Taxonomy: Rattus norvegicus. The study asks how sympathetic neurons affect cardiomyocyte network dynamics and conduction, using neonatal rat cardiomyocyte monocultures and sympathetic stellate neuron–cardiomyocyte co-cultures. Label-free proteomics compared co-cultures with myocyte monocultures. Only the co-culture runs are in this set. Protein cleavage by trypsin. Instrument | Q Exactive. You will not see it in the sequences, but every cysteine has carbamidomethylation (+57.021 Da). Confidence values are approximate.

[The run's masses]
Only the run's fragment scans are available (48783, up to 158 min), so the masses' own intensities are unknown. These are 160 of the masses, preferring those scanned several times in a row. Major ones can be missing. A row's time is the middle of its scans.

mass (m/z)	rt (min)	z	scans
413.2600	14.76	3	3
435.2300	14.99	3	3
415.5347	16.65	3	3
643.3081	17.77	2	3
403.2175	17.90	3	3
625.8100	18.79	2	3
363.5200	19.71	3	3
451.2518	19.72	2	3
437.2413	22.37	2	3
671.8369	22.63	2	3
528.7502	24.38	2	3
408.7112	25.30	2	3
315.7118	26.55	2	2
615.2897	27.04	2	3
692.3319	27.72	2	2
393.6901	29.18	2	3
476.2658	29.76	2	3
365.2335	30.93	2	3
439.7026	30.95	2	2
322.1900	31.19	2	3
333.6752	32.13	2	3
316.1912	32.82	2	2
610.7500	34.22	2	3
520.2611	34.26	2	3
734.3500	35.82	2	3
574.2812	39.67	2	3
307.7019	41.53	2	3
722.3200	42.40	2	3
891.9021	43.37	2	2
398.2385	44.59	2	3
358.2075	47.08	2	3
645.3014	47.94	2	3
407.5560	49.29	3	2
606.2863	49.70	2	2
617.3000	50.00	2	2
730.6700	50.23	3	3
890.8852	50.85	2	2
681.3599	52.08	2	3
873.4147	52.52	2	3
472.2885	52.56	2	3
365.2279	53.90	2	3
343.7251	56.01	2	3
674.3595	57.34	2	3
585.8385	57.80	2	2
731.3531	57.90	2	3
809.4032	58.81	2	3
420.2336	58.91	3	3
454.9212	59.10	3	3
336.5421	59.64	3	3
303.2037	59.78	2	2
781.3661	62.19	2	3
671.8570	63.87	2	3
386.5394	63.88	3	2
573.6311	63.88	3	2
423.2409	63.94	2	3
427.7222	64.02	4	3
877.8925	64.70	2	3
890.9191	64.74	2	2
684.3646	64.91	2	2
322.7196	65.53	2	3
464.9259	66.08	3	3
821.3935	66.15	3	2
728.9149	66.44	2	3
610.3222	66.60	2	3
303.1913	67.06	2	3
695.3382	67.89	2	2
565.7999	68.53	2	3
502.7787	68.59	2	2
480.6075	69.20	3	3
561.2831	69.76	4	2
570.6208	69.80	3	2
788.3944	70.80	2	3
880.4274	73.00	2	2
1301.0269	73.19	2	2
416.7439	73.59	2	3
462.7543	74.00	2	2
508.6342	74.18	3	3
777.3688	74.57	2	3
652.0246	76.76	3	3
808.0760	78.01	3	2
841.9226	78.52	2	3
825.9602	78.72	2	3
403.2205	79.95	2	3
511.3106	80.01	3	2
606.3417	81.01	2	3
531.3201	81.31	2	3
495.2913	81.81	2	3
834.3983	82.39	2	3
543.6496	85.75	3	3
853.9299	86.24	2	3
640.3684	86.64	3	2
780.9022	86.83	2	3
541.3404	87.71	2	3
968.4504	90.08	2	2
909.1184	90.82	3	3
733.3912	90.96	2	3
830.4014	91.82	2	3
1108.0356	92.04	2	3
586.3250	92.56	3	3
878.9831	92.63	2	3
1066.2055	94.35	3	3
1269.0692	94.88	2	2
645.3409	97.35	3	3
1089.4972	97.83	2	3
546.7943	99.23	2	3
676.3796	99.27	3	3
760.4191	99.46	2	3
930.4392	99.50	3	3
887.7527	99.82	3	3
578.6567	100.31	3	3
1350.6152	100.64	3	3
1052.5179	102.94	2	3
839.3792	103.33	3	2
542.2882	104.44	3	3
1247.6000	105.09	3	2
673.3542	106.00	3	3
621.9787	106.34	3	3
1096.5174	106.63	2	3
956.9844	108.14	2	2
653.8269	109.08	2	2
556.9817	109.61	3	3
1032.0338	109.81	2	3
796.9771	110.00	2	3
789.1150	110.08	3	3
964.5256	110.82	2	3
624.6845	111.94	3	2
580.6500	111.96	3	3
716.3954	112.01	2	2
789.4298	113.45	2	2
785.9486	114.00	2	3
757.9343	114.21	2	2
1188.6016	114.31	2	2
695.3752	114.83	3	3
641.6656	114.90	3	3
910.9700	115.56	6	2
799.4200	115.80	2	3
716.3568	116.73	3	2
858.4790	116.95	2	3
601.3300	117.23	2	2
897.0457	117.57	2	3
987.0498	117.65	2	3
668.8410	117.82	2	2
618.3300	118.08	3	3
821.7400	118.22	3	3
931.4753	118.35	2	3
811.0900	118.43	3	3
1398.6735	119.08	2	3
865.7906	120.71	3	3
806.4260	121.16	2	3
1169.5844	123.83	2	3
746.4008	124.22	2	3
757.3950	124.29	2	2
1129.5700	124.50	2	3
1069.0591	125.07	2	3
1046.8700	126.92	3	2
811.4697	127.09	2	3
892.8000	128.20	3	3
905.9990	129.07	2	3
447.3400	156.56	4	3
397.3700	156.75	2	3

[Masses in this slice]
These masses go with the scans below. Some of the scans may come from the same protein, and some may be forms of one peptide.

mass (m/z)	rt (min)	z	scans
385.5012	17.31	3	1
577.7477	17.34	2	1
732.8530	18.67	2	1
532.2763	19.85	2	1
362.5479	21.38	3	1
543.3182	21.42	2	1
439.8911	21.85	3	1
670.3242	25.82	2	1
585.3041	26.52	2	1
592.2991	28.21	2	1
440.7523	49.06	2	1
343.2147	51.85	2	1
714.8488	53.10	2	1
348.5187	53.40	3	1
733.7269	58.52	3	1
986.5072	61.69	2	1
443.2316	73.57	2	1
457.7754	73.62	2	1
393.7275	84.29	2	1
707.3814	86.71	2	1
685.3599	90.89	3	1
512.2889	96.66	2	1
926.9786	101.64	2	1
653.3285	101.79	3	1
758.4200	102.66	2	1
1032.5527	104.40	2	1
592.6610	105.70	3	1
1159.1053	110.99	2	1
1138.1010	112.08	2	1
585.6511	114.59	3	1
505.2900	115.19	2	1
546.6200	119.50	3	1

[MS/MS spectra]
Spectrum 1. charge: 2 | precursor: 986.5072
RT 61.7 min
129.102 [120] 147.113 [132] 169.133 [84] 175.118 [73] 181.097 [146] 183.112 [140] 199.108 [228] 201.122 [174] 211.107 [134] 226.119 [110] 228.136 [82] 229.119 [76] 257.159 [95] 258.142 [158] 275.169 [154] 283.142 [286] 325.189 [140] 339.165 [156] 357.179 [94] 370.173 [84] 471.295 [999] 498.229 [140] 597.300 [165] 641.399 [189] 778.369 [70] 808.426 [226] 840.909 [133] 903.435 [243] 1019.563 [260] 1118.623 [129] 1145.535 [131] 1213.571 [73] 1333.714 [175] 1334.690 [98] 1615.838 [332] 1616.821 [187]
Ranked matches:
1. EVQPGQSQVSYQGLPVQK (0.99)
Marked peaks: 471.295 = y4, 1615.838 = y15, 283.142 = int. QPG, 1019.563 = y9, 808.426 = y15^2, 641.399 = y6, 1333.714 = y12, 201.122 = a2, 597.300 = int. PGQSQV, 258.142 = y2-17, 339.165 = b3-18, 275.169 = y2, 325.189 = int. VQP, 498.229 = int. PGQSQ, 211.107 = b2-18, 147.113 = y1, 1118.623 = y10, 129.102 = y1-18, 226.119 = int. QP, 357.179 = b3, 370.173 = int. PGQS, 228.136 = int. VQ, 229.119 = b2

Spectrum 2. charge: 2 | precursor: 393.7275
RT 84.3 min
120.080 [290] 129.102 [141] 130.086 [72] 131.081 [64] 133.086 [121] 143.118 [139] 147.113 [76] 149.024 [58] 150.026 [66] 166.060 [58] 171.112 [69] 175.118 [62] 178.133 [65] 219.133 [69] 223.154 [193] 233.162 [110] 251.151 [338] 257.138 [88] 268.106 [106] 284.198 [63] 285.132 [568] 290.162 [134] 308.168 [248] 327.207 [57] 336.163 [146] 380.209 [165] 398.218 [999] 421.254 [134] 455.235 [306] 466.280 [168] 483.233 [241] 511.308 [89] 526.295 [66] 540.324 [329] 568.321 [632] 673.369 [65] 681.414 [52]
Ranked matches:
1. LFHLGLS (0.98)
Marked peaks: 398.218 = b3, 568.321 = b5, 120.080 = imm. F, 380.209 = b3-18, 421.254 = int. HLGL, 233.162 = a2, 511.308 = b4, 219.133 = y2, 526.295 = y5, 673.369 = y6, 284.198 = int. LGL, 681.414 = b6

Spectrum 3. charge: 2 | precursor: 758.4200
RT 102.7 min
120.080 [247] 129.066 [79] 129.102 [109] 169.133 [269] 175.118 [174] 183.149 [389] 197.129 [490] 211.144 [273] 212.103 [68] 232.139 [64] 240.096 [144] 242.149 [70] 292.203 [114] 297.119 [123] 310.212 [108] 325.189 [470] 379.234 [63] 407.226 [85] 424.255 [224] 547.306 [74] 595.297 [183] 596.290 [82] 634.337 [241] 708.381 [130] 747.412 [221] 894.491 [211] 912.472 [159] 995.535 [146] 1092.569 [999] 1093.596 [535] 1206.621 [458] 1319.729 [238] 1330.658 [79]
Ranked matches:
1. VPINPTFISMAIGR (0.99)
Marked peaks: 1092.569 = y10, 197.129 = b2, 325.189 = int. PIN, 1206.621 = y11, 183.149 = int. PI-28, 211.144 = int. PI, 169.133 = a2, 120.080 = imm. F, 634.337 = y6, 1319.729 = y12, 424.255 = b4, 747.412 = y7, 894.491 = y8, 595.297 = y11-17^2, 175.118 = y1, 995.535 = y9, 292.203 = b3-18, 310.212 = b3, 407.226 = b4-17, 547.306 = y5, 242.149 = int. AIG, 212.103 = int. NP, 232.139 = y2

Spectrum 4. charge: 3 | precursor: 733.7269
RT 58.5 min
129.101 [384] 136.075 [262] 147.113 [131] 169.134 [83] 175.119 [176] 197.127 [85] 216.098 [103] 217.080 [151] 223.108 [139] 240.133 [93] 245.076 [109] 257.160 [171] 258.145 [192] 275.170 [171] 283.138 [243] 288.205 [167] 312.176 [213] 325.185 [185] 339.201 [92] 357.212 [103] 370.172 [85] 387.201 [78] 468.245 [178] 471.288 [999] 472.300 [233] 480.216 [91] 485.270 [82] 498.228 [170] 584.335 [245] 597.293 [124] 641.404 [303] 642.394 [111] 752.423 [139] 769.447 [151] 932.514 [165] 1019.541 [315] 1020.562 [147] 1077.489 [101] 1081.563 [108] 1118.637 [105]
Compared with scan 1, this peptide measures about 227.16 Da heavier. Shared peaks include that scan's y1, y2, y4, y6, y9 and y10. Moved by the same mass: scan 1's b3 to 584.335 (b5 here).
Ranked matches:
1. VKEVQPGQSQVSYQGLPVQK (0.98)
Marked peaks: 471.288 = y4, 129.101 = y1-18, 1019.541 = y9, 641.404 = y6, 136.075 = imm. Y, 584.335 = b5, 283.138 = int. QPG, 258.145 = y2-17, 325.185 = int. VQP, 468.245 = b9-18^2, 257.160 = y2-18, 275.170 = y2, 498.228 = int. PGQSQ, 932.514 = y8, 769.447 = y7, 752.423 = y7-17, 147.113 = y1, 597.293 = int. PGQSQV, 1081.563 = b10, 1118.637 = y10, 216.098 = int. QS, 357.212 = b3, 339.201 = b3-18, 370.172 = int. PGQS, 197.127 = int. PV, 169.134 = int. PV-28, 485.270 = int. KEVQ

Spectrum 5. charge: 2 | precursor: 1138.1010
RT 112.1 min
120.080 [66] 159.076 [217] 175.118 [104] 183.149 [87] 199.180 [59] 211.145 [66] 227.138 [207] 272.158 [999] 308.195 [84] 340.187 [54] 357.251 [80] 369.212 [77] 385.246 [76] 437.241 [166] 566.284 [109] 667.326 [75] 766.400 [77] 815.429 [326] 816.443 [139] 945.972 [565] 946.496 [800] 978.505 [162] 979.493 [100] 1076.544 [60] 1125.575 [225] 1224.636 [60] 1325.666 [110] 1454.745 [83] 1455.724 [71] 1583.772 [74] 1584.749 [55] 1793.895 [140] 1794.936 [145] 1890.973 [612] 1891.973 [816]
Ranked matches:
1. SALIPPLEETVFYPSPYPVR (0.99)
Marked peaks: 272.158 = b3, 1891.973 = y16 M+1, 1890.973 = y16, 945.972 = y16^2, 815.429 = y7, 1125.575 = y9, 159.076 = b2, 437.241 = int. PPLE, 978.505 = y8, 1793.895 = y15, 1325.666 = y11, 566.284 = int. PPLEE, 175.118 = y1, 183.149 = int. IP-28, 308.195 = int. IPP, 1454.745 = y12, 357.251 = a4, 385.246 = b4, 667.326 = int. PPLEET, 1583.772 = y13, 211.145 = int. IP, 120.080 = imm. F, 1224.636 = y10, 340.187 = int. PLE

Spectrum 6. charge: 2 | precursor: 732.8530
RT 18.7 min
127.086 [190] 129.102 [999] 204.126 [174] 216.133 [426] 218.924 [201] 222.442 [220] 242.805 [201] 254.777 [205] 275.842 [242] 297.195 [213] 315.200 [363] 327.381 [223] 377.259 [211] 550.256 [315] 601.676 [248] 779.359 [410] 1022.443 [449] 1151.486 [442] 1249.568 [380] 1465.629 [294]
Ranked matches:
1. SKVQQDTQSSGGSR (0.90)
Marked peaks: 1022.443 = y10, 216.133 = b2, 779.359 = y8, 1249.568 = y12, 315.200 = b3, 550.256 = y6

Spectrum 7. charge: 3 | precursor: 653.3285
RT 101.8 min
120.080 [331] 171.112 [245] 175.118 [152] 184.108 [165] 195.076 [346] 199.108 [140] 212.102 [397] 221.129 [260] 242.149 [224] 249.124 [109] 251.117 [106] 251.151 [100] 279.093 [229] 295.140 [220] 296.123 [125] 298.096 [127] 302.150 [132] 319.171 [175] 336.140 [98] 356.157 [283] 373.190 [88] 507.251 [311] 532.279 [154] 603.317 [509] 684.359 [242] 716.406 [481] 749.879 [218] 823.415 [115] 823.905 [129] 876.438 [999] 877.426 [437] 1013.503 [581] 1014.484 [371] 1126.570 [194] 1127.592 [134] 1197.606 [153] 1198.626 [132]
Ranked matches:
1. NPTFMGLALHCIANVGSR (0.99)
Marked peaks: 876.438 = y8, 1013.503 = y9, 603.317 = y6, 716.406 = y7, 212.102 = b2, 195.076 = b2-17, 120.080 = imm. F, 507.251 = y9^2, 221.129 = int. TF-28, 171.112 = int. GL, 684.359 = y13^2, 242.149 = int. GLA, 295.140 = b3-18, 749.879 = y14^2, 1126.570 = y10, 319.171 = y3, 184.108 = a2, 532.279 = y5, 1197.606 = y11, 175.118 = y1, 199.108 = int. PT, 302.150 = y3-17, 298.096 = int. HC, 296.123 = b3-17, 823.415 = y15^2, 249.124 = int. TF, 251.151 = int. LH, 373.190 = int. MGLA

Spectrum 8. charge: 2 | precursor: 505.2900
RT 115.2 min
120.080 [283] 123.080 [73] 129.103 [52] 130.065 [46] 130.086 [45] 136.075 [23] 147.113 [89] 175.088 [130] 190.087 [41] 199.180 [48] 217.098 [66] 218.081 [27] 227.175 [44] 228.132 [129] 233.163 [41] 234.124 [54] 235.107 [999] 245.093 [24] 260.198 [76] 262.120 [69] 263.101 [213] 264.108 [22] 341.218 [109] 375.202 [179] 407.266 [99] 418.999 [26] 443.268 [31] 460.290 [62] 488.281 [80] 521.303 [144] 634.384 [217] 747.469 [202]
Ranked matches:
1. DFLLNFLK (0.99)
Marked peaks: 235.107 = a2, 120.080 = imm. F, 634.384 = y5, 263.101 = b2, 747.469 = y6, 375.202 = int. LNF, 521.303 = y4, 228.132 = int. LN, 341.218 = int. LLN, 407.266 = y3, 147.113 = y1, 488.281 = int. FLLN, 260.198 = y2, 129.103 = y1-18, 199.180 = int. LL-28, 130.086 = y1-17, 227.175 = int. LL, 245.093 = b2-18

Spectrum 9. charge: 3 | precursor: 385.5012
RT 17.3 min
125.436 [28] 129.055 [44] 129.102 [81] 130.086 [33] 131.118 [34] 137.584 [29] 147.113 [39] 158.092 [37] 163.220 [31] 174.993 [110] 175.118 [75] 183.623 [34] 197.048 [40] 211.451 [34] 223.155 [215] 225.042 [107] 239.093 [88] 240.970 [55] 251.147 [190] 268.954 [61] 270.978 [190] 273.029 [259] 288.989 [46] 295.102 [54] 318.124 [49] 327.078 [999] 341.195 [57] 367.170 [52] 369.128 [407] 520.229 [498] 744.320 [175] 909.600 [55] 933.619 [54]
Ranked matches:
1. HLCSHGQCR (0.95)
Marked peaks: 520.229 = y4, 223.155 = a2, 251.147 = b2, 744.320 = y6, 175.118 = y1, 318.124 = y2-17, 158.092 = y1-17

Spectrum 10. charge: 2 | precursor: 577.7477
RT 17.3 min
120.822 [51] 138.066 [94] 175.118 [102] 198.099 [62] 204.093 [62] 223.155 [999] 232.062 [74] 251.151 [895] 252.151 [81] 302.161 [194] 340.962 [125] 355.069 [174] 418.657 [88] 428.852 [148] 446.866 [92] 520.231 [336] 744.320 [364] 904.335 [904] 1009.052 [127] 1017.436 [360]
The same neutral mass as scan 9, at another charge and at about the same time. Shared peaks include that scan's b2, y1, y4 and y6.
Ranked matches:
1. HLCSHGQCR (0.99)
Marked peaks: 223.155 = a2, 251.151 = b2, 744.320 = y6, 1017.436 = y8, 520.231 = y4, 175.118 = y1

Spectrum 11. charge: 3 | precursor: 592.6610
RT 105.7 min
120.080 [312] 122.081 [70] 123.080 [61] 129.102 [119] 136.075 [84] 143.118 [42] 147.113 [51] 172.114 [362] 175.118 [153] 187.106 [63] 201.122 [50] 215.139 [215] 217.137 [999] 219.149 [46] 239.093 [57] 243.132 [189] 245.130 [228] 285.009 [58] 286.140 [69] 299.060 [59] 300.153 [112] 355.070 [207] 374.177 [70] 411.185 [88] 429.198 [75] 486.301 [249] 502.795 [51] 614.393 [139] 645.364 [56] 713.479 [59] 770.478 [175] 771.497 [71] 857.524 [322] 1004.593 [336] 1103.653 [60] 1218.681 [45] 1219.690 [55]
Ranked matches:
1. MIELADVFSGVKPLTR (0.99)
Marked peaks: 217.137 = a2, 1004.593 = y9, 857.524 = y8, 120.080 = imm. F, 486.301 = y4, 245.130 = b2, 215.139 = int. LT, 243.132 = int. IE, 770.478 = y7, 175.118 = y1, 614.393 = y5, 300.153 = int. LAD, 429.198 = int. ELAD, 374.177 = b3, 286.140 = int. ADV, 1103.653 = y10, 713.479 = y6, 645.364 = y12^2, 1219.690 = y11 M+1, 502.795 = y9^2, 1218.681 = y11

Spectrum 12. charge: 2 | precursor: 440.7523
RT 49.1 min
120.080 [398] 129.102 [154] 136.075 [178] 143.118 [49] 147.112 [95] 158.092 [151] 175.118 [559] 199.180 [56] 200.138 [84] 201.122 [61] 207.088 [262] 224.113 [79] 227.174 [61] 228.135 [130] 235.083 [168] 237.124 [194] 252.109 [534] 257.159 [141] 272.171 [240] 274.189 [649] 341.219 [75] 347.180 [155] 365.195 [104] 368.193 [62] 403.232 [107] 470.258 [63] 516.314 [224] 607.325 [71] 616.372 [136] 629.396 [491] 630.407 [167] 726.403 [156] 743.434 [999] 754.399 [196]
Ranked matches:
1. HNLIEVR (0.99)
Marked peaks: 743.434 = y6, 274.189 = y2, 175.118 = y1, 252.109 = b2, 629.396 = y5, 516.314 = y4, 235.083 = b2-17, 726.403 = y6-17, 347.180 = b3-18, 158.092 = y1-17, 257.159 = y2-17, 228.135 = int. NL, 403.232 = y3, 365.195 = b3, 200.138 = int. NL-28, 224.113 = a2, 341.219 = int. NLI, 607.325 = b5, 470.258 = int. NLIE, 227.174 = int. LI, 199.180 = int. LI-28

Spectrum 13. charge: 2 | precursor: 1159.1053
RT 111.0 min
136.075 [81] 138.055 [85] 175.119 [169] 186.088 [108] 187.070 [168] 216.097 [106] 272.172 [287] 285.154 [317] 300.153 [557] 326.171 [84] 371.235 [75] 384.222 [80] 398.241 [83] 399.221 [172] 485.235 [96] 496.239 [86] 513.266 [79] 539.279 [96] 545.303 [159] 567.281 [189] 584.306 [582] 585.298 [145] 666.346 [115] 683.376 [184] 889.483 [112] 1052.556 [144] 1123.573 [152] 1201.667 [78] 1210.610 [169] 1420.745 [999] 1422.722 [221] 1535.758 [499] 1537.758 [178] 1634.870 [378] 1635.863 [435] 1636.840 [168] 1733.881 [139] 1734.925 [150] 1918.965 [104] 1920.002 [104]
Ranked matches:
1. DALVNAVVDPLSAYSSAVSSVPR (0.99)
Marked peaks: 1420.745 = y14, 584.306 = b6, 300.153 = b3, 1535.758 = y15, 1635.863 = y16 M+1, 1634.870 = y16, 285.154 = int. VNA, 272.172 = y2, 567.281 = b6-17, 683.376 = b7, 399.221 = b4, 1210.610 = y12, 175.119 = y1, 187.070 = b2, 545.303 = y5, 1123.573 = y11, 1052.556 = y10, 1733.881 = y17, 666.346 = b7-17, 889.483 = y9, 186.088 = int. NA, 1918.965 = y19, 496.239 = b5-17, 326.171 = int. DPL, 398.241 = int. ALVN, 136.075 = imm. Y, 384.222 = int. VNAV, 513.266 = b5, 371.235 = y3

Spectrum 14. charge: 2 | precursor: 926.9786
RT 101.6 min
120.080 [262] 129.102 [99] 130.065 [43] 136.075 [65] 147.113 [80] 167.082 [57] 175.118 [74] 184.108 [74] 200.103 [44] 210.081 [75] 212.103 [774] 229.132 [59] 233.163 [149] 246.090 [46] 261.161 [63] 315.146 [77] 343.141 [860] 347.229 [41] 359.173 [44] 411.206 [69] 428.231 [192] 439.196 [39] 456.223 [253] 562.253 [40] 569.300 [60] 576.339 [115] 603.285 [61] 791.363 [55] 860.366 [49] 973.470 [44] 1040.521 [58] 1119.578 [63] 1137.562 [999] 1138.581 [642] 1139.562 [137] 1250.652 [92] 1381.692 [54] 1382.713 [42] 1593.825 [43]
Ranked matches:
1. LFPNMLPSTFETQSIK (0.99)
Marked peaks: 1137.562 = y10, 343.141 = int. PNM, 120.080 = imm. F, 456.223 = int. PNML, 233.163 = a2, 576.339 = y5, 129.102 = y1-18, 1250.652 = y11, 147.113 = y1, 261.161 = b2, 1119.578 = y10-18, 603.285 = b5, 569.300 = y10^2, 1040.521 = y9, 1381.692 = y12, 359.173 = int. FPN, 347.229 = y3, 562.253 = int. PSTFE

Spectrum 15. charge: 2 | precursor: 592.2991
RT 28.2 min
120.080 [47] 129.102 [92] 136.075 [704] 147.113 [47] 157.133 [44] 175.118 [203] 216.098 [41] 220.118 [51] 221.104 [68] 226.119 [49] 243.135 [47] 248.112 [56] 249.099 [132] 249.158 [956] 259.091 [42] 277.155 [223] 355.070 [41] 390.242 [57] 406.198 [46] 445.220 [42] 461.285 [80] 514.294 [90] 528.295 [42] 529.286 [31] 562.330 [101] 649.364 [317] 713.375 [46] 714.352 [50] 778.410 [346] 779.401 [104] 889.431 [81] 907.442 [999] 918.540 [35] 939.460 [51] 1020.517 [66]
Ranked matches:
1. YIEESTASKR (0.99)
Marked peaks: 907.442 = y8, 249.158 = a2, 136.075 = imm. Y, 778.410 = y7, 649.364 = y6, 277.155 = b2, 175.118 = y1, 562.330 = y5, 889.431 = y8-18, 461.285 = y4, 1020.517 = y9, 390.242 = y3, 243.135 = int. IE, 406.198 = b3, 259.091 = int. EE, 445.220 = y8-18^2

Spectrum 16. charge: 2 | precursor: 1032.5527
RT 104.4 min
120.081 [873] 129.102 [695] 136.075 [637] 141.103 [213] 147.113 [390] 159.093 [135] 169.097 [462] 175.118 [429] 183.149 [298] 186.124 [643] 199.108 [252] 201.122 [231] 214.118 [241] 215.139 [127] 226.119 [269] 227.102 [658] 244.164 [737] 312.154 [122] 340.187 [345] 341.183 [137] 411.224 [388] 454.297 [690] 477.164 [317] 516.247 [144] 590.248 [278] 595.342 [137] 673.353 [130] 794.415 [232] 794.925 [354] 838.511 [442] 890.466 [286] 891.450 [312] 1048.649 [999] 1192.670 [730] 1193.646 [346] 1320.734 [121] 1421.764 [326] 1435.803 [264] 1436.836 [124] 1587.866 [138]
Ranked matches:
1. MEDTLVNNVPLPSSLPLPK (0.90)
Marked peaks: 1048.649 = y10, 244.164 = y2, 129.102 = y1-18, 454.297 = y4, 838.511 = y8, 147.113 = y1, 477.164 = b4, 590.248 = b5, 595.342 = int. PLPSSL

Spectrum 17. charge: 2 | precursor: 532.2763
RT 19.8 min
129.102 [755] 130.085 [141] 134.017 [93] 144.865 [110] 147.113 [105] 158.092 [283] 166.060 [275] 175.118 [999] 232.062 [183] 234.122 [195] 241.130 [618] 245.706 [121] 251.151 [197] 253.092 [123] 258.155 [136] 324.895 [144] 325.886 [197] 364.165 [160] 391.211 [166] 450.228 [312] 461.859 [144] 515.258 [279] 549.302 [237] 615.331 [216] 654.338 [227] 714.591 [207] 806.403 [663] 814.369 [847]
Ranked matches:
1. TRQEVTSSR (0.98)
Marked peaks: 175.118 = y1, 806.403 = y7, 241.130 = b2-17, 450.228 = y4, 158.092 = y1-17, 515.258 = b4, 549.302 = y5, 258.155 = b2

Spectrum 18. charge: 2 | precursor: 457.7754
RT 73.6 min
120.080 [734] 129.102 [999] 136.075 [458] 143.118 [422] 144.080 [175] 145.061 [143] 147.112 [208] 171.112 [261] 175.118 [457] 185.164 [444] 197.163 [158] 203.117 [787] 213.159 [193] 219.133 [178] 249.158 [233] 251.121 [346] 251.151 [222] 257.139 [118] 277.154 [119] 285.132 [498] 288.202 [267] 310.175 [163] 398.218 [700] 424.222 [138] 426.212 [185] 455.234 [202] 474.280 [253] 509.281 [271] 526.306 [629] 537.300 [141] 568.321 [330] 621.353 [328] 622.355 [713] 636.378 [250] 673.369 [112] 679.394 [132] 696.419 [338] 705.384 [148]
Against scan 2, the neutral mass is about 128.10 Da heavier. Shared peaks include scan 2's y2 and y6. Shifted by that mass: that scan's b3 to 526.306 (b4 here), b5 to 696.419 (b6 here).
Ranked matches:
1. KLFHLGLS (0.90)
Marked peaks: 120.080 = imm. F, 526.306 = b4, 696.419 = b6, 509.281 = b4-17, 219.133 = y2, 679.394 = b6-17, 673.369 = y6

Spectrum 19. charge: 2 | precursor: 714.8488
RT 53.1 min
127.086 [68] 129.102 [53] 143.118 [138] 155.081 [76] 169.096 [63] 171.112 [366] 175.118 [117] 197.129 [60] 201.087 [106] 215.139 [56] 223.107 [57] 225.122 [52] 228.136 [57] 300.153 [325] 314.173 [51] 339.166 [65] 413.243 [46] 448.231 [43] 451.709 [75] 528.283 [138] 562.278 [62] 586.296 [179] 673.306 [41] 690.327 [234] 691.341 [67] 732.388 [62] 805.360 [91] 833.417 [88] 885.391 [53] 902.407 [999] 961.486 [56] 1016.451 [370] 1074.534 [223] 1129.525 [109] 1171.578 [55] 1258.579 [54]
Ranked matches:
1. VAELNPDQNCIR (0.99)
Marked peaks: 902.407 = y7, 1016.451 = y8, 171.112 = b2, 300.153 = b3, 690.327 = y5, 143.118 = a2, 175.118 = y1, 1129.525 = y9, 201.087 = int. AE, 805.360 = y6, 451.709 = y7^2, 562.278 = y4, 1258.579 = y10, 885.391 = y7-17, 413.243 = b4, 448.231 = y3, 673.306 = y5-17

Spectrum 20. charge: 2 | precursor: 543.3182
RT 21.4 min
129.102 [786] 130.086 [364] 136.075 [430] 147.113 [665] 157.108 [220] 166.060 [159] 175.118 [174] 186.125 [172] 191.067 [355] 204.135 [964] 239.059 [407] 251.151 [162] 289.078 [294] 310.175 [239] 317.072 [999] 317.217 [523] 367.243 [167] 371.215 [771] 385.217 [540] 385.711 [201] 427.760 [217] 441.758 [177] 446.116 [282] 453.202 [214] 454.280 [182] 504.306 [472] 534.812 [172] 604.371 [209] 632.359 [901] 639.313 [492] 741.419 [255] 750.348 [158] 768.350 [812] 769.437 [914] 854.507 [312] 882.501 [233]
Ranked matches:
1. RPIHQHIGK (0.99)
Marked peaks: 204.135 = y2, 769.437 = b6, 632.359 = b5, 129.102 = y1-18, 147.113 = y1, 385.217 = b6^2, 317.217 = y3, 504.306 = b4, 130.086 = y1-17, 854.507 = a7, 882.501 = b7, 604.371 = a5, 454.280 = y4, 441.758 = b7^2, 186.125 = y2-18, 534.812 = p-17^2, 367.243 = b3, 251.151 = int. IH

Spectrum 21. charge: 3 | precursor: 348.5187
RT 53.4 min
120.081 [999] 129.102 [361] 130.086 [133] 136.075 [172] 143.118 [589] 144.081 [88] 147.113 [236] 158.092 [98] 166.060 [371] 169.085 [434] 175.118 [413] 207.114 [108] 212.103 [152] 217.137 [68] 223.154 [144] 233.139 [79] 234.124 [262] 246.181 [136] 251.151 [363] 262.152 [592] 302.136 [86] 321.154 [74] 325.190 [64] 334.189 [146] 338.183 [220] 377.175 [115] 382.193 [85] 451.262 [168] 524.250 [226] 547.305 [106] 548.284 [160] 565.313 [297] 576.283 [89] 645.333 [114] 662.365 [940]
Ranked matches:
1. MIHPNLYR (0.99)
Marked peaks: 662.365 = y5, 175.118 = y1, 565.313 = y4, 338.183 = y2, 136.075 = imm. Y, 451.262 = y3, 548.284 = y4-17, 645.333 = y5-17, 158.092 = y1-17, 382.193 = b3, 321.154 = y2-17, 217.137 = a2, 325.190 = int. PNL

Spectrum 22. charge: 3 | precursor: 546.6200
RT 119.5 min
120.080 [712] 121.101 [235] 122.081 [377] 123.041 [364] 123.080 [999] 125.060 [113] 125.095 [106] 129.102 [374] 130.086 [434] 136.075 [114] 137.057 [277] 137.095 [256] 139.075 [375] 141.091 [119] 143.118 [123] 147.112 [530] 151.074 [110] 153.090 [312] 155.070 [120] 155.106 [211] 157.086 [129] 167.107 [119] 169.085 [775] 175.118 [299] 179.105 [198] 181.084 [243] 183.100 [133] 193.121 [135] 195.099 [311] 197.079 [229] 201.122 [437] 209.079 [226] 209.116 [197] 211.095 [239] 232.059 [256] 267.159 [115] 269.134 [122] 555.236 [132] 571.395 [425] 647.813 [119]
Ranked matches: no peptide assigned

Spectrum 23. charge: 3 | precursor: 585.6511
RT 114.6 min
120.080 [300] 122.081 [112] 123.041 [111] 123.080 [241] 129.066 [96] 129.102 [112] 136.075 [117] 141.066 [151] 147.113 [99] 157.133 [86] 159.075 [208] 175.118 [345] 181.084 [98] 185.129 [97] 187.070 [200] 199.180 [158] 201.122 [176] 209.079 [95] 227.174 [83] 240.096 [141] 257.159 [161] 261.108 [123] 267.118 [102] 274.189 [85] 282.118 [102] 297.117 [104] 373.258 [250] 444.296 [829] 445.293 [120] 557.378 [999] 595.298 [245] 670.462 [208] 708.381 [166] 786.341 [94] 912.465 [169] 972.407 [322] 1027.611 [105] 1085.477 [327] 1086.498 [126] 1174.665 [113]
Ranked matches:
1. GELSGHFEDLLLAVVR (0.99)
Marked peaks: 557.378 = y5, 444.296 = y4, 175.118 = y1, 1085.477 = b10, 972.407 = b9, 120.080 = imm. F, 373.258 = y3, 670.462 = y6, 159.075 = a2, 187.070 = b2, 201.122 = int. LS, 257.159 = y2-17, 199.180 = int. LL-28, 1174.665 = y10, 1027.611 = y9, 282.118 = int. SGH, 185.129 = int. LA, 157.133 = int. LA-28, 274.189 = y2, 227.174 = int. LL

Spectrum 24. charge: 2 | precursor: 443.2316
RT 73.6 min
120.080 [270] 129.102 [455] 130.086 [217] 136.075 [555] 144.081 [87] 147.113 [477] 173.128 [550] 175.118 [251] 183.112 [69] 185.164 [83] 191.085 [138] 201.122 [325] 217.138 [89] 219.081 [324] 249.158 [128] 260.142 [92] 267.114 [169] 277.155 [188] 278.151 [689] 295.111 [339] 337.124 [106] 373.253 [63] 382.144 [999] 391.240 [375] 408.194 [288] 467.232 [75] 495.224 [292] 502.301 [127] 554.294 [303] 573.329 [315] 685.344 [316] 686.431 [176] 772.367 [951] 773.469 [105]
Ranked matches:
1. ISMYLMK (0.99)
Marked peaks: 382.144 = int. SMY, 772.367 = y6, 278.151 = y2, 136.075 = imm. Y, 173.128 = a2, 147.113 = y1, 129.102 = y1-18, 391.240 = y3, 295.111 = int. MY, 201.122 = b2, 685.344 = y5, 554.294 = y4, 495.224 = b4, 408.194 = int. MYL, 130.086 = y1-17, 277.155 = int. YL, 267.114 = int. MY-28, 249.158 = int. YL-28, 260.142 = y2-18, 467.232 = a4, 183.112 = b2-18

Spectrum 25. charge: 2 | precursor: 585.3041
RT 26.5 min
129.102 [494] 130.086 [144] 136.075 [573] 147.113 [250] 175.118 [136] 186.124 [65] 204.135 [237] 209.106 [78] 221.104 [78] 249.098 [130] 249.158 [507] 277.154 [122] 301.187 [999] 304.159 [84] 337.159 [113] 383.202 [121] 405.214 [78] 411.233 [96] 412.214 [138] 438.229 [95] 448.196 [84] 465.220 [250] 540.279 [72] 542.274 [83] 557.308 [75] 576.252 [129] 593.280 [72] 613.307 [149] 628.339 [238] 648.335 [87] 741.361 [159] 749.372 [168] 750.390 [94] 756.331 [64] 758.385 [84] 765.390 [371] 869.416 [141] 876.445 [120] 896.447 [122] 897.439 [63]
Ranked matches:
1. LYQHAQQPGK (0.99)
Marked peaks: 301.187 = y3, 136.075 = imm. Y, 249.158 = a2, 129.102 = y1-18, 765.390 = y7, 147.113 = y1, 465.220 = int. QHAQ, 628.339 = y6, 204.135 = y2, 741.361 = b6, 613.307 = b5, 130.086 = y1-17, 869.416 = b7, 412.214 = y4-17, 277.154 = b2, 383.202 = y7^2, 337.159 = int. QHA, 411.233 = y4-18, 542.274 = b4, 405.214 = b3, 557.308 = y5, 540.279 = y5-17, 186.124 = y2-18

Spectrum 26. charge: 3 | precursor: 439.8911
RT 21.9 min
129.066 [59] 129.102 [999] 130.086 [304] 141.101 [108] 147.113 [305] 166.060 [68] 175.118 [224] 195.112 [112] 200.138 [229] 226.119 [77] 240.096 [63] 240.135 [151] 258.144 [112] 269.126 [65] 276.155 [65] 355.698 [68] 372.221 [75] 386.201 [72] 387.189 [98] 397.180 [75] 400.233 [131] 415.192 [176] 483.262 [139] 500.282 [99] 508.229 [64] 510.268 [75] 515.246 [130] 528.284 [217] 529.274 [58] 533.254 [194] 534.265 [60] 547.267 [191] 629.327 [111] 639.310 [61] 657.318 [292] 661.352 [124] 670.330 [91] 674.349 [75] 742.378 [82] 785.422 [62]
Ranked matches:
1. ERELEKEQEK (0.99)
Marked peaks: 129.102 = y1-18, 147.113 = y1, 130.086 = y1-17, 657.318 = b5, 528.284 = b4, 533.254 = y4, 415.192 = b3, 515.246 = y4-18, 661.352 = y5, 258.144 = y2-18, 629.327 = a5, 500.282 = a4, 387.189 = y3-17, 510.268 = b4-18, 397.180 = b3-18, 386.201 = y3-18, 276.155 = y2, 269.126 = b2-17, 785.422 = b6, 639.310 = b5-18

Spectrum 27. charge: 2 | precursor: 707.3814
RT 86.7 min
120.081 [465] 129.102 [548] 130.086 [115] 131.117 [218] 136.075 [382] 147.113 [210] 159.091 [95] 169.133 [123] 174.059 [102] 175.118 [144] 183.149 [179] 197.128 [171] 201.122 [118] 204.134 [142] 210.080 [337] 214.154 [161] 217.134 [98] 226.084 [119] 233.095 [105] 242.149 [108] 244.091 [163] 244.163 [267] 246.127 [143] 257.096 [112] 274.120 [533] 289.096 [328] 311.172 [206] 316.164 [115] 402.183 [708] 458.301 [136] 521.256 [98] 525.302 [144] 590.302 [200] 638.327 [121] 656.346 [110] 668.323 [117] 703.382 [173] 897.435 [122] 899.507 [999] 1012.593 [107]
Ranked matches:
1. LCQIPVLGASMPK (0.99)
Marked peaks: 899.507 = y9, 402.183 = b3, 129.102 = y1-18, 274.120 = b2, 244.163 = y2, 147.113 = y1, 590.302 = y6, 703.382 = y7, 525.302 = int. PVLGAS, 246.127 = a2, 130.086 = y1-17, 242.149 = int. LGA, 1012.593 = y10

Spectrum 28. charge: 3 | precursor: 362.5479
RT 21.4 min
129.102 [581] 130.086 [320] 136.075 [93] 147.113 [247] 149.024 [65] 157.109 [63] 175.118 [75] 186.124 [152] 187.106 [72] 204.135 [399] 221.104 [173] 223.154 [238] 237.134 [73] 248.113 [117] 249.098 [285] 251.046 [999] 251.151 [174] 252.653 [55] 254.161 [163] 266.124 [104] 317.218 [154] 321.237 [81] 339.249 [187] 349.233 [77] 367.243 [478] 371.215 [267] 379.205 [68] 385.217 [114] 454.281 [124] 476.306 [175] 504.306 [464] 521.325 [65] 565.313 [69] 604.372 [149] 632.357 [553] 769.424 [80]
The same neutral mass as scan 20, in a different charge state and at about the same time. Recurring here: scan 20's b4, b5, b6, b6^2, y1, y2, y3 and y4.
Ranked matches:
1. RPIHQHIGK (0.99)
Marked peaks: 129.102 = y1-18, 632.357 = b5, 367.243 = b3, 504.306 = b4, 204.135 = y2, 130.086 = y1-17, 147.113 = y1, 223.154 = int. IH-28, 339.249 = a3, 476.306 = a4, 251.151 = int. IH, 254.161 = b2, 317.218 = y3, 186.124 = y2-18, 604.372 = a5, 454.281 = y4, 385.217 = b6^2, 266.124 = int. HQ, 769.424 = b6, 349.233 = b3-18, 175.118 = b3-18^2, 237.134 = b2-17, 187.106 = y2-17, 565.313 = y5-17, 252.653 = b4^2

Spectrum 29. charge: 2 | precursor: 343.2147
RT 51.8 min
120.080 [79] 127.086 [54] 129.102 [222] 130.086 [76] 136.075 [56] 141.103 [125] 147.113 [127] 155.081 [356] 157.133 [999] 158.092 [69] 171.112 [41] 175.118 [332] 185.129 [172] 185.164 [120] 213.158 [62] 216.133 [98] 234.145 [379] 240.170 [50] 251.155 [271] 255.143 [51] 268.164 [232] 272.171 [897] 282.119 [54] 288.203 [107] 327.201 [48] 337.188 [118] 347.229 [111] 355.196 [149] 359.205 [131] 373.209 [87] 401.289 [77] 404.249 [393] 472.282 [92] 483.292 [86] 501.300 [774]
Ranked matches:
1. ALPGLSK (0.95)
Marked peaks: 157.133 = a2, 501.300 = y5, 404.249 = y4, 234.145 = y2, 155.081 = int. PG, 251.155 = y5^2, 268.164 = int. LPG, 129.102 = y1-18, 185.129 = b2, 355.196 = int. PGLS, 147.113 = y1, 347.229 = y3, 216.133 = y2-18, 483.292 = y5-18, 130.086 = y1-17, 127.086 = int. PG-28, 171.112 = int. GL

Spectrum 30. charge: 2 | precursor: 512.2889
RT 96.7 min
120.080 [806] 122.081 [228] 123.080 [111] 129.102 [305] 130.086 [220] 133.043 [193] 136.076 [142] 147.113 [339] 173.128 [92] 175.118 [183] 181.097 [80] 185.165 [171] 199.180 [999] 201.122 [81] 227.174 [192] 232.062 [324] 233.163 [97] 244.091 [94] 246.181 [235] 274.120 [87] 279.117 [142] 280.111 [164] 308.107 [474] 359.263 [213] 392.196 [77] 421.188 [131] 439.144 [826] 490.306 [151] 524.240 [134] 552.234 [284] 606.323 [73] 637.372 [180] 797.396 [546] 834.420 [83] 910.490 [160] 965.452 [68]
Ranked matches:
1. LLCFMIVK (0.99)
Marked peaks: 199.180 = a2, 439.144 = int. CFM, 120.080 = imm. F, 797.396 = y6, 308.107 = int. CF, 147.113 = y1, 129.102 = y1-18, 246.181 = y2, 130.086 = y1-17, 359.263 = y3, 133.043 = imm. C(cam), 227.174 = b2, 637.372 = y5, 280.111 = int. CF-28, 910.490 = y7, 490.306 = y4, 279.117 = int. FM, 421.188 = int. LCF, 274.120 = int. LC

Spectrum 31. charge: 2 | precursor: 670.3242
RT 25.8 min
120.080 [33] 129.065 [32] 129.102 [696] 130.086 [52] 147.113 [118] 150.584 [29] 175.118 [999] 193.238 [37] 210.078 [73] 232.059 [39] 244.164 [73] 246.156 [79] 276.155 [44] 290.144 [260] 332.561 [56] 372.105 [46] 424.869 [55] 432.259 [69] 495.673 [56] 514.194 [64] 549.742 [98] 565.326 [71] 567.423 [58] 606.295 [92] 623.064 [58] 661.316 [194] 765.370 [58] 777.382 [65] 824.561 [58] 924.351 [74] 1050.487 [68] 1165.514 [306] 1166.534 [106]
Ranked matches: not identified

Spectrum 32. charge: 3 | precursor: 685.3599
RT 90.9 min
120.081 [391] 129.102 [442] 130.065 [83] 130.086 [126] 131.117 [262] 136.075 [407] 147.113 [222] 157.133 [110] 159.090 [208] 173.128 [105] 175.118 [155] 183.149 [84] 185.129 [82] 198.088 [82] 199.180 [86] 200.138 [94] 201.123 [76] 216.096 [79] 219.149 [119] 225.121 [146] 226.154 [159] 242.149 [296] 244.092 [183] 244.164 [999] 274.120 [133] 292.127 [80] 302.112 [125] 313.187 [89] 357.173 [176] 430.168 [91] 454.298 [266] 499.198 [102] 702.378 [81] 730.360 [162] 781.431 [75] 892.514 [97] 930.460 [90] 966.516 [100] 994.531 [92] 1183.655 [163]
Ranked matches:
1. IQDWQSIYQSTHIPIPK (0.90)
Marked peaks: 244.164 = y2, 129.102 = y1-18, 136.075 = imm. Y, 242.149 = b2, 454.298 = y4, 147.113 = y1, 159.090 = imm. W, 244.092 = int. QD, 357.173 = b3, 1183.655 = y10, 226.154 = y2-18, 225.121 = b2-17, 130.086 = y1-17, 302.112 = int. DW, 173.128 = int. SI-28, 892.514 = y8, 430.168 = int. QDW, 198.088 = int. QS-18, 292.127 = int. YQ, 216.096 = int. QS, 201.123 = int. SI

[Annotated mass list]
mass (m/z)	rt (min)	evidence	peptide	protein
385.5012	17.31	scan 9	HLCSHGQCR	Ltbp1
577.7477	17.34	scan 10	HLCSHGQCR	Ltbp1
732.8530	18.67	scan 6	SKVQQDTQSSGGSR	Ltbp1
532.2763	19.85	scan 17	TRQEVTSSR	Washc5
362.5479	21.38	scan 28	RPIHQHIGK	Ltbp1
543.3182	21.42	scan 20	RPIHQHIGK	Ltbp1
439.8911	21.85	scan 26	ERELEKEQEK	Prrc2c
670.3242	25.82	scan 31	unassigned	-
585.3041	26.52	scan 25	LYQHAQQPGK	Ltbp1
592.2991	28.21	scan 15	YIEESTASKR	Letm1
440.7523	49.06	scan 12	HNLIEVR	Sqor
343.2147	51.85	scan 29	ALPGLSK	Ltbp1
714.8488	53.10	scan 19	VAELNPDQNCIR	Sqor
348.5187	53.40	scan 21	MIHPNLYR	Sec24b
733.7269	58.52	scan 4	VKEVQPGQSQVSYQGLPVQK	Ltbp1
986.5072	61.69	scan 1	EVQPGQSQVSYQGLPVQK	Ltbp1
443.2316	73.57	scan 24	ISMYLMK	Sqor
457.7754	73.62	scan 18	KLFHLGLS	Sqor
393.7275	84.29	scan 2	LFHLGLS	Sqor
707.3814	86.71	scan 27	LCQIPVLGASMPK	Ltbp1
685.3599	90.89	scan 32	IQDWQSIYQSTHIPIPK	Washc5
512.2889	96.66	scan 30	LLCFMIVK	Washc5
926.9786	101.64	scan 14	LFPNMLPSTFETQSIK	Letm1
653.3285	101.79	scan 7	NPTFMGLALHCIANVGSR	Ap2a2
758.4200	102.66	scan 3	VPINPTFISMAIGR	Washc5
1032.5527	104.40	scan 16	MEDTLVNNVPLPSSLPLPK	Prrc2c
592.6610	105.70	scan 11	MIELADVFSGVKPLTR	Washc5
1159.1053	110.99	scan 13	DALVNAVVDPLSAYSSAVSSVPR	Sec24b
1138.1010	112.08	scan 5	SALIPPLEETVFYPSPYPVR	Parl
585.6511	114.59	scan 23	GELSGHFEDLLLAVVR	Anxa3
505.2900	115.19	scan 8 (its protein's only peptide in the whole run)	DFLLNFLK	Cln5 (rests on one peptide)
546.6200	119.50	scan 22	unassigned	-

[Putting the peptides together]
- Scans 1, 4, 6, 9, 10, 20, 25, 27, 28 and 29: 8 peptides of Latent-transforming growth factor beta-binding protein 1 (Ltbp1, Q00918). These scans cover residues 135-148, 421-443, 503-522, 563-569, 736-744 and 1120-1128 of its 1712 residues.
- Scans 2, 12, 18, 19 and 24: 5 peptides of Sulfide:quinone oxidoreductase, mitochondrial (Sqor, A0A9K3Y7D1). These scans cover residues 118-129, 261-267, 412-418 and 443-450 of its 450 residues.
- Scans 3, 11, 17, 30 and 32: 5 peptides of WASH complex subunit 5 (Washc5, A0A8I6AFP0). These scans cover residues 215-228, 450-465, 794-810, 851-859 and 879-886 of its 1161 residues.
- Scans 13 and 21: 2 peptides of SEC24 homolog B, COPII coat complex component (Sec24b, A0ABK0LR69). These scans cover residues 1056-1078 and 1132-1139 of its 1284 residues.
- Scans 14 and 15: 2 peptides of Mitochondrial proton/calcium exchanger protein (Letm1, Q5XIN6). These scans cover residues 230-245 and 597-606 of its 739 residues.
- Scans 16 and 26: 2 peptides of Proline-rich coiled-coil 2C (Prrc2c, A0ABK0LXS5). These scans cover residues 529-538 and 2172-2190 of its 2864 residues.